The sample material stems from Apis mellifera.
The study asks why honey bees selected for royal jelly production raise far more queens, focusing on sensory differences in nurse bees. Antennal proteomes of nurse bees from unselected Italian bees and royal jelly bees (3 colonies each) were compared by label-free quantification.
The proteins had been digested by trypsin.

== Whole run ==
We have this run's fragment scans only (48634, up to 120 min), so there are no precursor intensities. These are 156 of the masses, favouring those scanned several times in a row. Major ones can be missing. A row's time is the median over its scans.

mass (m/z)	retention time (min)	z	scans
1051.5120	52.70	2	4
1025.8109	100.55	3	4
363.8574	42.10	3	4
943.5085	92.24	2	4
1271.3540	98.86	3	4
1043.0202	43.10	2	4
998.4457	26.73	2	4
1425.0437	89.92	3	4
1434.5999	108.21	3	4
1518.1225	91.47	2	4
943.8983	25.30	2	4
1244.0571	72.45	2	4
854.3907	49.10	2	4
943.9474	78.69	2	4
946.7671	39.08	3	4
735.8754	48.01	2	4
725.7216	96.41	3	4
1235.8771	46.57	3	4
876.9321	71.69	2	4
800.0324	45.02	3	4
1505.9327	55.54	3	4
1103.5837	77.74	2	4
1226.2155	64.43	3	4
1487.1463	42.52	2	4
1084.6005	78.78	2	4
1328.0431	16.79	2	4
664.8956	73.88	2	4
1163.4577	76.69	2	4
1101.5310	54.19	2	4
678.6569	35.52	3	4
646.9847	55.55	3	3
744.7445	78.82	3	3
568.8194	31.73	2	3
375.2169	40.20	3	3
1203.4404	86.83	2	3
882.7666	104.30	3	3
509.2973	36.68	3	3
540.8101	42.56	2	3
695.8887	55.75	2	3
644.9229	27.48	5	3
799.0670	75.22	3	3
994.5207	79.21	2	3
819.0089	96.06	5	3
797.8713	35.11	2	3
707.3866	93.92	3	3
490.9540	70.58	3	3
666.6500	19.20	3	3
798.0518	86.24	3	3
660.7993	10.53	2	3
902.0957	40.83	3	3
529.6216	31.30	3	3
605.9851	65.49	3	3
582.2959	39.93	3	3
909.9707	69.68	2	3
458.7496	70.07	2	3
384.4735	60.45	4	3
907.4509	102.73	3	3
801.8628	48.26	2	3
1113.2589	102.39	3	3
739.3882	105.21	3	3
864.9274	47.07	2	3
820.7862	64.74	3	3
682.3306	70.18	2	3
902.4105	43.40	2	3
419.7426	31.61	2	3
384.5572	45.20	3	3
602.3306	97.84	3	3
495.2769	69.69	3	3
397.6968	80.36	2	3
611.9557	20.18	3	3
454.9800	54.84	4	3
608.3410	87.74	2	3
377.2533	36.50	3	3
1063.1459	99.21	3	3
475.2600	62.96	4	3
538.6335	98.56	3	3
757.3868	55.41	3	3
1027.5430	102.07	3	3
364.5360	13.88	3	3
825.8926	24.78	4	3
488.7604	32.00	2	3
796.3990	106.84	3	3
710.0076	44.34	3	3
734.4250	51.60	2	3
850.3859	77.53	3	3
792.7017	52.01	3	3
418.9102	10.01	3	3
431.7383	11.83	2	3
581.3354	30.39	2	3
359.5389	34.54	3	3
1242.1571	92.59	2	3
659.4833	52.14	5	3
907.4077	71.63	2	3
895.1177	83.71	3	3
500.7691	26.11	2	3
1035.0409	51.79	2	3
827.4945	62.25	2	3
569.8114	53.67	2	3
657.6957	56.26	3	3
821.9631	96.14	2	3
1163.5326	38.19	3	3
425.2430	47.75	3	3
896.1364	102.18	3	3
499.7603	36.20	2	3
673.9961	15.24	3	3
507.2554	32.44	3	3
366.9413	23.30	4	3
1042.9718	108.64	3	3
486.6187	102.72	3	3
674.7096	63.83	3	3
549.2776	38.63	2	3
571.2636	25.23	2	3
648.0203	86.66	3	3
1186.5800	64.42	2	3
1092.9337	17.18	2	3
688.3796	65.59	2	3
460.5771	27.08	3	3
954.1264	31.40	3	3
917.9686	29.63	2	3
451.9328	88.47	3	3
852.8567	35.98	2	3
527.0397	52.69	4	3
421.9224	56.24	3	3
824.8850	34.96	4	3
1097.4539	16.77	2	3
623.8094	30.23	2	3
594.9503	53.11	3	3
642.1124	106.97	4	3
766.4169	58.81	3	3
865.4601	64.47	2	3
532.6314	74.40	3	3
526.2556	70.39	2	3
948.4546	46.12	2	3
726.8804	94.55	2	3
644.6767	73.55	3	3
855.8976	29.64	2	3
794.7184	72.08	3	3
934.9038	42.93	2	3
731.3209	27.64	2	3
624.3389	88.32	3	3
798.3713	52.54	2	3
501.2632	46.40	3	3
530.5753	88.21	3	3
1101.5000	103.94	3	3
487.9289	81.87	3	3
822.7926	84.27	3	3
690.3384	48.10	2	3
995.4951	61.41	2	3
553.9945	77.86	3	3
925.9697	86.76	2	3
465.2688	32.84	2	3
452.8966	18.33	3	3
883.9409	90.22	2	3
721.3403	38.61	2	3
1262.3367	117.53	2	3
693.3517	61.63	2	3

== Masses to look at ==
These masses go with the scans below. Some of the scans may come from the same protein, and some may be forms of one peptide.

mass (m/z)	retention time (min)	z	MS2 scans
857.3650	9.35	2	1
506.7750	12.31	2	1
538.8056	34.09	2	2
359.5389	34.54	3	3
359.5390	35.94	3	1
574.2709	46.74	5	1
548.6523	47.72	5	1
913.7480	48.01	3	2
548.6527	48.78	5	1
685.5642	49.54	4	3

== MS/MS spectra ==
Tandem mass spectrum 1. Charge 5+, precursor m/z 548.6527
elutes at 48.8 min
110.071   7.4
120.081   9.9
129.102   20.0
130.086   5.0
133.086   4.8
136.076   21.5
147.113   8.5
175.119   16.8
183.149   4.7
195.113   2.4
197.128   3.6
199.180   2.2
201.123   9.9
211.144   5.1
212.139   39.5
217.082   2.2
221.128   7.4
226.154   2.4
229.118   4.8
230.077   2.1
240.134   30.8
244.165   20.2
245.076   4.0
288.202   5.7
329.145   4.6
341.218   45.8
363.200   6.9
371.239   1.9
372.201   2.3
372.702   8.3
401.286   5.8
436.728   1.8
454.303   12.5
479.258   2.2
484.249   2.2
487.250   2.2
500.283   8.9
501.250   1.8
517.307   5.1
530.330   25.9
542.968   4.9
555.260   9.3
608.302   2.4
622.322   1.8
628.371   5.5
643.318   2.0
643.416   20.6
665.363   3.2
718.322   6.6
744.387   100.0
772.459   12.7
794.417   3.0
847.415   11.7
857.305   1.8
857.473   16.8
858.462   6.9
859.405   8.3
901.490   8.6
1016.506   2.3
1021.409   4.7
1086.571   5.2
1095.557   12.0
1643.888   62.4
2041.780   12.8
Assigned peaks: 110.07 = imm. H | 129.10 = y1-H2O | 130.09 = y1-NH3 | 147.11 = y1 | 201.12 = a2 | 226.15 = y2-H2O | 229.12 = b2 | 240.13 = b4^2 | 244.17 = y2 | 329.15 = int(NVD) | 341.22 = y3 | 454.30 = y4 | 479.26 = b4 | 608.30 = b5 | 859.41 = b7 | 1021.41 = b17^2
Sequences that fit: {"DILHEHNVDDNEDHDENMIIPPK": "very likely"}
Apparently also in the isolation window: RLTEKDEEIEIIR (3+), giving 175.12 = y1 | 288.20 = y2 | 371.24 = b3 | 401.29 = y3 | 500.28 = b4 | 530.33 = y4 | 643.42 = y5 | 772.46 = y6

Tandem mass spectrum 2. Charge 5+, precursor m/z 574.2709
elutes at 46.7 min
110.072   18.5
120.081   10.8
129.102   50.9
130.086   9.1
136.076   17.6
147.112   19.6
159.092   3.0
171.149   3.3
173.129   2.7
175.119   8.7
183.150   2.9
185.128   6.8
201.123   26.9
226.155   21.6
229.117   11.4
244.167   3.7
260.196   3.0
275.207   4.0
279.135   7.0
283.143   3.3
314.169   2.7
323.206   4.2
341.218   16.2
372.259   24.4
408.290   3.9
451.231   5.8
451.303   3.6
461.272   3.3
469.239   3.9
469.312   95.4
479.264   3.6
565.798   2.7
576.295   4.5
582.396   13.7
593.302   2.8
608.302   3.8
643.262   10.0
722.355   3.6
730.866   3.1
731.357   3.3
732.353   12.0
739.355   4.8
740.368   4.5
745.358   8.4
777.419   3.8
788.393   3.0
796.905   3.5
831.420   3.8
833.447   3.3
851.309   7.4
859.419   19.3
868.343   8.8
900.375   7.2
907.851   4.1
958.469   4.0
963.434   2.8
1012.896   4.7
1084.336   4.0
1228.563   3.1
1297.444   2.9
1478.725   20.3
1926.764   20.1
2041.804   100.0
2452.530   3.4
Against scan 1, this peptide measures about 128.09 Da heavier. Recurring here: scan 1's b2, b4, b5 and y1. Moved by the same mass: that scan's y2 to 372.26 (y3 here), y3 to 469.31 (y4 here), y4 to 582.40 (y5 here).
Assigned peaks: 110.07 = imm. H | 129.10 = y1-H2O | 130.09 = y1-NH3 | 147.11 = y1 | 201.12 = a2 | 226.16 = int(PK) | 229.12 = b2 | 275.21 = y2 | 323.21 = int(PPK) | 372.26 = y3 | 451.30 = y4-H2O | 469.31 = y4 | 479.26 = b4 | 582.40 = y5 | 608.30 = b5 | 643.26 = b16^3 | 745.36 = b6 | 958.47 = b8 | 1012.90 = b17-NH3^2 | 2041.80 = b17
Sequences that fit: {"DILHEHNVDDNEDHDENMIIPPKK": "near certain"}

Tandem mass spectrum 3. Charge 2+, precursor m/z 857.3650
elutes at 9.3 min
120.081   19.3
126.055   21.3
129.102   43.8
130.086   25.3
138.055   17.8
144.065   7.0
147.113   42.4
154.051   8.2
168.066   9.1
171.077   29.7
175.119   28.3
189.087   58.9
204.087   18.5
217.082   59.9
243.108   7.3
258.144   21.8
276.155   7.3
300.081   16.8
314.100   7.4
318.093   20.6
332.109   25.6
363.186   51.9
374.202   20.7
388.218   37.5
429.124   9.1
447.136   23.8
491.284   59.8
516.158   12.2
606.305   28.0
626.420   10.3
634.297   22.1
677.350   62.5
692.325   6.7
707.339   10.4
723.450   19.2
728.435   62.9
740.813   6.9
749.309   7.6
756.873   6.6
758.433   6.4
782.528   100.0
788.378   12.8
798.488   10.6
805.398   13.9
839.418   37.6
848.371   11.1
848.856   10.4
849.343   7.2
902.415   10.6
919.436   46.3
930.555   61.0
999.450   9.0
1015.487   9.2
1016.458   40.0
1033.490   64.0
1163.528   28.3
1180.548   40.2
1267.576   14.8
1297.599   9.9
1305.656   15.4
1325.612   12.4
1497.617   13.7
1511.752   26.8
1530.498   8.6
Assigned peaks: 120.08 = imm. F | 129.10 = y1-H2O | 130.09 = y1-NH3 | 147.11 = y1 | 189.09 = a2 | 217.08 = b2 | 243.11 = int(NQ) | 258.14 = y2-H2O | 276.16 = y2 | 300.08 = int(DDS-H2O) | 314.10 = b3-H2O | 318.09 = int(DDS) | 332.11 = b3 | 363.19 = y3 | 429.12 = b4-H2O | 447.14 = b4 | 491.28 = y4 | 516.16 = b5-H2O | 606.31 = y5 | 634.30 = y11^2 | 677.35 = y6 | 740.81 = y13-NH3^2 | 788.38 = y7-NH3 | 805.40 = y7 | 848.37 = p-H2O^2 | 848.86 = p-NH3^2 | 902.42 = y8-NH3 | 919.44 = y8 | 1015.49 = y9-H2O | 1016.46 = y9-NH3 | 1033.49 = y9 | 1163.53 = y10-NH3 | 1180.55 = y10 | 1267.58 = y11 | 1497.62 = y13
Sequences that fit: {"SEDDSFNNQADKSEK": "near certain"}

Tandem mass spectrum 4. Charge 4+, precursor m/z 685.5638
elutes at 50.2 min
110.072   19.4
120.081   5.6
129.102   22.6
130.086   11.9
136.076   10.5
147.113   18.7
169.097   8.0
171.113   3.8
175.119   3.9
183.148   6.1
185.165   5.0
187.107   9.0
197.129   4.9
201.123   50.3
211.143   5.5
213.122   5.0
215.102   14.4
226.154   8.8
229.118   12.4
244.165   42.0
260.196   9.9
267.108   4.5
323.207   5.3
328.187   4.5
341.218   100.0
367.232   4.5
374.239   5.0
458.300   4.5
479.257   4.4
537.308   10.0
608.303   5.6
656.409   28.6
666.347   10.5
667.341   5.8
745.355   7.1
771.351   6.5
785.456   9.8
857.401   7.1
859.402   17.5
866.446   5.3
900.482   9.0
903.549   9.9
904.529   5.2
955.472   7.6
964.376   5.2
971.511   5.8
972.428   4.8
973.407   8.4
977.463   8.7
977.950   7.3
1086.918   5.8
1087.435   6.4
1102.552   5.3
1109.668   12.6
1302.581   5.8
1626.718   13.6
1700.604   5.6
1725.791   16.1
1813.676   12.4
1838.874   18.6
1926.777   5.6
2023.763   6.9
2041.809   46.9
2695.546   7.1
The same neutral mass as scan 1, in a different charge state. The peaks in common include scan 1's b2, b4, b5, b7, y1, y2 and y3.
Assigned peaks: 110.07 = imm. H | 129.10 = y1-H2O | 130.09 = y1-NH3 | 147.11 = y1 | 171.11 = y3^2 | 183.15 = int(IP-CO) | 187.11 = int(VD-CO) | 201.12 = a2 | 211.14 = int(IP) | 215.10 = int(VD) | 226.15 = y2-H2O | 229.12 = b2 | 244.17 = y2 | 267.11 = int(HE) | 323.21 = y3-H2O | 341.22 = y3 | 479.26 = b4 | 608.30 = b5 | 745.36 = b6 | 859.40 = b7 | 1086.92 = b18^2 | 1302.58 = b11 | 2041.81 = b17
Sequences that fit: {"DILHEHNVDDNEDHDENMIIPPK": "near certain"}

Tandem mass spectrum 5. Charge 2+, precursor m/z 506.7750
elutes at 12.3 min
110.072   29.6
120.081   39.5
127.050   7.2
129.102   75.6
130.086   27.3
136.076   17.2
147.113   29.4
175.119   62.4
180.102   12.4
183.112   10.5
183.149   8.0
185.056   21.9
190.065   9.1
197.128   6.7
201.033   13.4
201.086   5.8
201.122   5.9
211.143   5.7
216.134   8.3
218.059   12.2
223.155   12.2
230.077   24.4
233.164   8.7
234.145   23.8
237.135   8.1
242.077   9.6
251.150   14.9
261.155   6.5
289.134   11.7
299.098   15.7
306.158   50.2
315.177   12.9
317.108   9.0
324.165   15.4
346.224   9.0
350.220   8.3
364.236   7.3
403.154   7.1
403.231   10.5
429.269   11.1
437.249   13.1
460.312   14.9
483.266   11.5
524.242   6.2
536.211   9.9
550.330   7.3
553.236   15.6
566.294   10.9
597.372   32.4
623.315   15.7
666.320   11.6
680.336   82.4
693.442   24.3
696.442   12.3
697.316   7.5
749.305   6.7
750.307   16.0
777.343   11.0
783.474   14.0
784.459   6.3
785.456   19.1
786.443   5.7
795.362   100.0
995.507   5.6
Assigned peaks: 110.07 = imm. H | 129.10 = y1-H2O | 130.09 = y1-NH3 | 147.11 = y1 | 216.13 = y2-H2O | 230.08 = b2 | 234.15 = y2 | 299.10 = b3-H2O | 306.16 = int(SVH-H2O) | 317.11 = b3 | 324.17 = int(SVH) | 350.22 = int(VHI) | 364.24 = int(HIL) | 437.25 = int(SVHI) | 460.31 = y4 | 536.21 = b5-NH3 | 553.24 = b5 | 597.37 = y5 | 666.32 = b6 | 696.44 = y6 | 783.47 = y7
Sequences that fit: {"DNSVHILSK": "near certain"}

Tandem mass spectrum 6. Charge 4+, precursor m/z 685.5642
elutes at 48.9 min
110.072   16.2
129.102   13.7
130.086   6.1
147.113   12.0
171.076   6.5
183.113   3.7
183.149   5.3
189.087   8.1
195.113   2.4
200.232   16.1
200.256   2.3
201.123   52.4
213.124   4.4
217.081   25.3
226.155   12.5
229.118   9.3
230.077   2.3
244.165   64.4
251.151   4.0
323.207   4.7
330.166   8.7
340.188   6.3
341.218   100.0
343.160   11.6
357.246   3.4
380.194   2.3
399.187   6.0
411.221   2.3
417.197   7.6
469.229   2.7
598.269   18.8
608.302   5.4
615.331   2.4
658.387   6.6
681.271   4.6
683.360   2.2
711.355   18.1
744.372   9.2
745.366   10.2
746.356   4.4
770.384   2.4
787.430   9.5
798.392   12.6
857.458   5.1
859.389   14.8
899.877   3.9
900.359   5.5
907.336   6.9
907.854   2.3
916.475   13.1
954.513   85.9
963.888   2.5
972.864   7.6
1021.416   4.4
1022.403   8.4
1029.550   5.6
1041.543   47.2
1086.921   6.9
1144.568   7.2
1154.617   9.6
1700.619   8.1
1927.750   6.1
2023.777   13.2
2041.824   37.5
Same neutral mass as scan 1, in a different charge state and at about the same time. The peaks in common include scan 1's b2, b5, b7, b17^2, y1, y2 and y3.
Assigned peaks: 110.07 = imm. H | 129.10 = y1-H2O | 130.09 = y1-NH3 | 147.11 = y1 | 195.11 = int(PP) | 201.12 = a2 | 226.16 = y2-H2O | 229.12 = b2 | 230.08 = int(DN) | 244.17 = y2 | 251.15 = int(LH) | 323.21 = y3-H2O | 341.22 = y3 | 380.19 = int(LHE) | 608.30 = b5 | 681.27 = b17^3 | 745.37 = b6 | 859.39 = b7 | 899.88 = b15^2 | 1021.42 = b17^2 | 1086.92 = b18^2 | 1927.75 = b16 | 2023.78 = b17-H2O | 2041.82 = b17
Sequences that fit: {"DILHEHNVDDNEDHDENMIIPPK": "near certain"}

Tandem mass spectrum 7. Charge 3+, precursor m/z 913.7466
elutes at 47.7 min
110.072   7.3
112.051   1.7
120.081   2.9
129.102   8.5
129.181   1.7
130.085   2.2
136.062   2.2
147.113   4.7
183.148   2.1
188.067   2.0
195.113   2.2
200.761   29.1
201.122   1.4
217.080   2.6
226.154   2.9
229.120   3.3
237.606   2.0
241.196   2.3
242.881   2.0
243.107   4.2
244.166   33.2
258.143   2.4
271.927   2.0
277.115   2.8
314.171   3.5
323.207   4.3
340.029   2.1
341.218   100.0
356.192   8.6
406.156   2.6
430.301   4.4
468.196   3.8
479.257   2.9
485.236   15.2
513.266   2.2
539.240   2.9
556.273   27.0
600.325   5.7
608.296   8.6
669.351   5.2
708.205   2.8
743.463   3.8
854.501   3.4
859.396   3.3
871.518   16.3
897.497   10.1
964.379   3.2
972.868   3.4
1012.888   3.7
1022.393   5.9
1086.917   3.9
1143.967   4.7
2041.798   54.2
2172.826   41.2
Same neutral mass as scan 4, at another charge, but 3 min earlier. Shared peaks include that scan's b4, b5, b7, b17, b18^2, y1, y2 and y3.
Assigned peaks: 110.07 = imm. H | 129.10 = y1-H2O | 130.09 = y1-NH3 | 147.11 = y1 | 201.12 = a2 | 226.15 = y2-H2O | 229.12 = b2 | 244.17 = y2 | 323.21 = y3-H2O | 341.22 = y3 | 479.26 = b4 | 608.30 = b5 | 859.40 = b7 | 964.38 = b16^2 | 1012.89 = b17-NH3^2 | 1086.92 = b18^2 | 2041.80 = b17 | 2172.83 = b18
Sequences that fit: {"DILHEHNVDDNEDHDENMIIPPK": "very likely"}

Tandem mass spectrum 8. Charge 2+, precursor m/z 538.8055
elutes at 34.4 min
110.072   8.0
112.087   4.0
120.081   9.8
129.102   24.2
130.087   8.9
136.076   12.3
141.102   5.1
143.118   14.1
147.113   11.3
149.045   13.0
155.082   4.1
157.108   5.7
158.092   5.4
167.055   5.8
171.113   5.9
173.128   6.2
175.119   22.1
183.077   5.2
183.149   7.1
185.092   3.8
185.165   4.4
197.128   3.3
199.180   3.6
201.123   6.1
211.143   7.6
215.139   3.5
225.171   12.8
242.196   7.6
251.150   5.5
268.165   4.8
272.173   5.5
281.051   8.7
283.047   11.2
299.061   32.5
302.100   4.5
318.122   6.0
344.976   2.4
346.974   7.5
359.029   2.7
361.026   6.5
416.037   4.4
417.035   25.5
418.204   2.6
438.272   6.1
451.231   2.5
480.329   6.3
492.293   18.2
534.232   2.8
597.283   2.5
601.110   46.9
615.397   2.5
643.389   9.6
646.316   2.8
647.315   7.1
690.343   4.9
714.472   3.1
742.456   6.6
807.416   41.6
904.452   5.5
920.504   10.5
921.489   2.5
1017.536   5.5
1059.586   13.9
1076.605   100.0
Assigned peaks: 112.09 = imm. R-NH3 | 136.08 = imm. Y | 157.11 = y1-H2O | 158.09 = y1-NH3 | 175.12 = y1 | 242.20 = a2 | 318.12 = y2-NH3 | 480.33 = b4 | 597.28 = y4 | 615.40 = a5 | 643.39 = b5 | 742.46 = b6 | 807.42 = y6 | 920.50 = y7 | 1076.61 = p
Sequences that fit: {"RIPLYVC[+57.0215]R": "near certain"}

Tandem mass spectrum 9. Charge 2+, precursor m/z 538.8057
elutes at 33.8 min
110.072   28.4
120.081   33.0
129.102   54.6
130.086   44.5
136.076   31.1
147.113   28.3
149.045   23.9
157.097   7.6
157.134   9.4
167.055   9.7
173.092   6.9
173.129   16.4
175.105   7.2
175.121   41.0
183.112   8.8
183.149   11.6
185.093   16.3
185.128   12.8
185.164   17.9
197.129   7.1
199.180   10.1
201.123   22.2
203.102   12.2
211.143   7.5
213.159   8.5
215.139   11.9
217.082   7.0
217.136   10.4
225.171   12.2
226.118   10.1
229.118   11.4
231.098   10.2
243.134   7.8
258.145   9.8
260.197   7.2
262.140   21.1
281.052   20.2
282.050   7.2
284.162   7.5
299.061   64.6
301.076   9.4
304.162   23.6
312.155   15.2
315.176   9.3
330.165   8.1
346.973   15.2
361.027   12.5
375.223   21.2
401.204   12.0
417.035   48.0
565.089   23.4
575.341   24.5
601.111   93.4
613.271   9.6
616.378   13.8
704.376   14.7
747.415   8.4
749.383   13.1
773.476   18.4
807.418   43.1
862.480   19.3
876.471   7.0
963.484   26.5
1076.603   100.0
Assigned peaks: 136.08 = imm. Y | 175.12 = y1 | 807.42 = y6 | 1076.60 = p
Sequences that fit: {"RIPLYVC[+57.0215]R": "toss-up", "ISEKEKVDK selected as M+1": "long shot"}
More than one sequence is compatible with the scan.

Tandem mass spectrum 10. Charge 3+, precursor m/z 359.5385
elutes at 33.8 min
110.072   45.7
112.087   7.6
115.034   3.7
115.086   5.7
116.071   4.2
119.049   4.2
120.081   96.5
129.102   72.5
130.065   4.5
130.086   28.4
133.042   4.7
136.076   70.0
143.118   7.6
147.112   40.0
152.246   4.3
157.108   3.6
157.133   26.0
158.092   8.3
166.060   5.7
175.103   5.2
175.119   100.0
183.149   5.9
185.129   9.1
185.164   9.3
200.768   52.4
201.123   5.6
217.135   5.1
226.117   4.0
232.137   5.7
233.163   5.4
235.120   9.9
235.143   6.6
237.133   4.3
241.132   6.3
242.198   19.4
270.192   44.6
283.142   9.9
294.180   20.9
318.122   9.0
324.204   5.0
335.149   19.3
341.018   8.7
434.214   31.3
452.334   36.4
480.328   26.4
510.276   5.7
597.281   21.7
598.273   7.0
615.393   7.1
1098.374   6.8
Same neutral mass as scan 8, in a different charge state. Shared peaks include scan 8's b4, y1 and y4.
Assigned peaks: 112.09 = imm. R-NH3 | 133.04 = imm. C(cam) | 136.08 = imm. Y | 157.11 = y1-H2O | 158.09 = y1-NH3 | 175.12 = y1 | 242.20 = a2 | 270.19 = b2 | 318.12 = y2-NH3 | 335.15 = y2 | 434.21 = y3 | 452.33 = a4 | 480.33 = b4 | 597.28 = y4
Sequences that fit: {"RIPLYVC[+57.0215]R": "near certain"}

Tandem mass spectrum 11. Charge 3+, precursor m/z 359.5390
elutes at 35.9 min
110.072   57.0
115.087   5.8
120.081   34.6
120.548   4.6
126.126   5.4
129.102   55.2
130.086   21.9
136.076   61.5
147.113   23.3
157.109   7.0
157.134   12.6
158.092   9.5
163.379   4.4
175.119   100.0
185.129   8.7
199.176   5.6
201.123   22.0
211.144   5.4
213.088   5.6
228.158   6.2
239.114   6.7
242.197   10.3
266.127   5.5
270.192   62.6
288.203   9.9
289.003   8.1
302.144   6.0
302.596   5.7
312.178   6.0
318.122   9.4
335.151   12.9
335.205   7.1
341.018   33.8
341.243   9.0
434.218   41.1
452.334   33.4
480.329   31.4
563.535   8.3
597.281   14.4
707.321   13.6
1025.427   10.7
Same neutral mass as scan 8, in a different charge state, but 2 min later. Shared peaks include that scan's b4, y1 and y4.
Assigned peaks: 136.08 = imm. Y | 157.11 = y1-H2O | 158.09 = y1-NH3 | 175.12 = y1 | 211.14 = int(IP) | 242.20 = a2 | 270.19 = b2 | 318.12 = y2-NH3 | 335.15 = y2 | 434.22 = y3 | 452.33 = a4 | 480.33 = b4 | 597.28 = y4
Sequences that fit: {"RIPLYVC[+57.0215]R": "near certain"}

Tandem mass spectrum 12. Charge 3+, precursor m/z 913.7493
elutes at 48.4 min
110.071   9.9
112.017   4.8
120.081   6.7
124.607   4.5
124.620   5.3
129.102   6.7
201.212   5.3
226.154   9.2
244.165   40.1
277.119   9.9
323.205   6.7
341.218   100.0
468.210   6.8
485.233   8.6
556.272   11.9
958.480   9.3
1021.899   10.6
Relative to scan 2, this peptide measures about 128.09 Da lighter. Shared peaks include that scan's b8. Moved by the same mass: that scan's y3 to 244.17 (y2 here), y4 to 341.22 (y3 here).
Assigned peaks: 110.07 = imm. H | 129.10 = y1-H2O | 226.15 = y2-H2O | 244.17 = y2 | 323.21 = y3-H2O | 341.22 = y3 | 958.48 = b8
Sequences that fit: {"DILHEHNVDDNEDHDENMIIPPK": "toss-up"}

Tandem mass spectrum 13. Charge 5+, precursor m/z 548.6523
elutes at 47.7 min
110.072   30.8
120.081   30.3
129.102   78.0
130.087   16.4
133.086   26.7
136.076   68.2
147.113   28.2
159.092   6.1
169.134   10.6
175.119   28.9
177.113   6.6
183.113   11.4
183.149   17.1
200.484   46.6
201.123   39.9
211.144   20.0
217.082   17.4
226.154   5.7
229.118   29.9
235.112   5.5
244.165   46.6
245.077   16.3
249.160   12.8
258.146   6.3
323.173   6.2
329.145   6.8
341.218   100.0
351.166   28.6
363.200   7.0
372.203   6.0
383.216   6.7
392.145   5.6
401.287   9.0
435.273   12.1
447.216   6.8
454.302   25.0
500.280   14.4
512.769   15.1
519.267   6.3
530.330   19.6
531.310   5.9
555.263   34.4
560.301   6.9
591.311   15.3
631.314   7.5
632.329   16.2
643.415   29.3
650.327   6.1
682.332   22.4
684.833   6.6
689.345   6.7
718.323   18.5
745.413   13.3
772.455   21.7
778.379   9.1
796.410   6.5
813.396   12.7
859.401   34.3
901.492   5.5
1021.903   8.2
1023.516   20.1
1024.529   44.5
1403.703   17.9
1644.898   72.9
Same neutral mass as scan 4, at another charge, but 2 min earlier. Shared peaks include scan 4's b2, b7, y1, y2 and y3.
Assigned peaks: 110.07 = imm. H | 129.10 = y1-H2O | 130.09 = y1-NH3 | 147.11 = y1 | 201.12 = a2 | 226.15 = y2-H2O | 229.12 = b2 | 244.17 = y2 | 329.15 = int(NVD) | 341.22 = y3 | 454.30 = y4 | 859.40 = b7
Sequences that fit: {"DILHEHNVDDNEDHDENMIIPPK": "very likely"}
Apparently also in the isolation window: RLTEKDEEIEIIR (3+), giving 175.12 = y1 | 401.29 = y3 | 500.28 = b4 | 530.33 = y4 | 643.42 = y5 | 772.46 = y6 | 901.49 = y7

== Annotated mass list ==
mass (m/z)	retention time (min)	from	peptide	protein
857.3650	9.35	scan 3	SEDDSFNNQADKSEK	uzip
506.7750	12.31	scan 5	DNSVHILSK	uzip
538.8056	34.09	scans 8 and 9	RIPLYVC[+57.0215]R	uzip
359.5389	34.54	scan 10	RIPLYVC[+57.0215]R	uzip
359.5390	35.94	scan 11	RIPLYVC[+57.0215]R	uzip
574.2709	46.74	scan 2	DILHEHNVDDNEDHDENMIIPPKK	uzip
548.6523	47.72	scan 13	DILHEHNVDDNEDHDENMIIPPK	uzip
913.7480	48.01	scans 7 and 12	DILHEHNVDDNEDHDENMIIPPK	uzip
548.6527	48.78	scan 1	DILHEHNVDDNEDHDENMIIPPK	uzip
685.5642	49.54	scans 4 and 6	DILHEHNVDDNEDHDENMIIPPK	uzip

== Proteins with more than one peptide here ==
- Scans 1, 2, 3, 4, 5, 6, 7, 8, 10, 11 and 13: 5 peptides of Anarchy 1 (uzip, A0A7M6UV19). These scans cover residues 23-31, 64-86 and 411-434 of its 495 residues. Scans 9 and 12 may belong here too.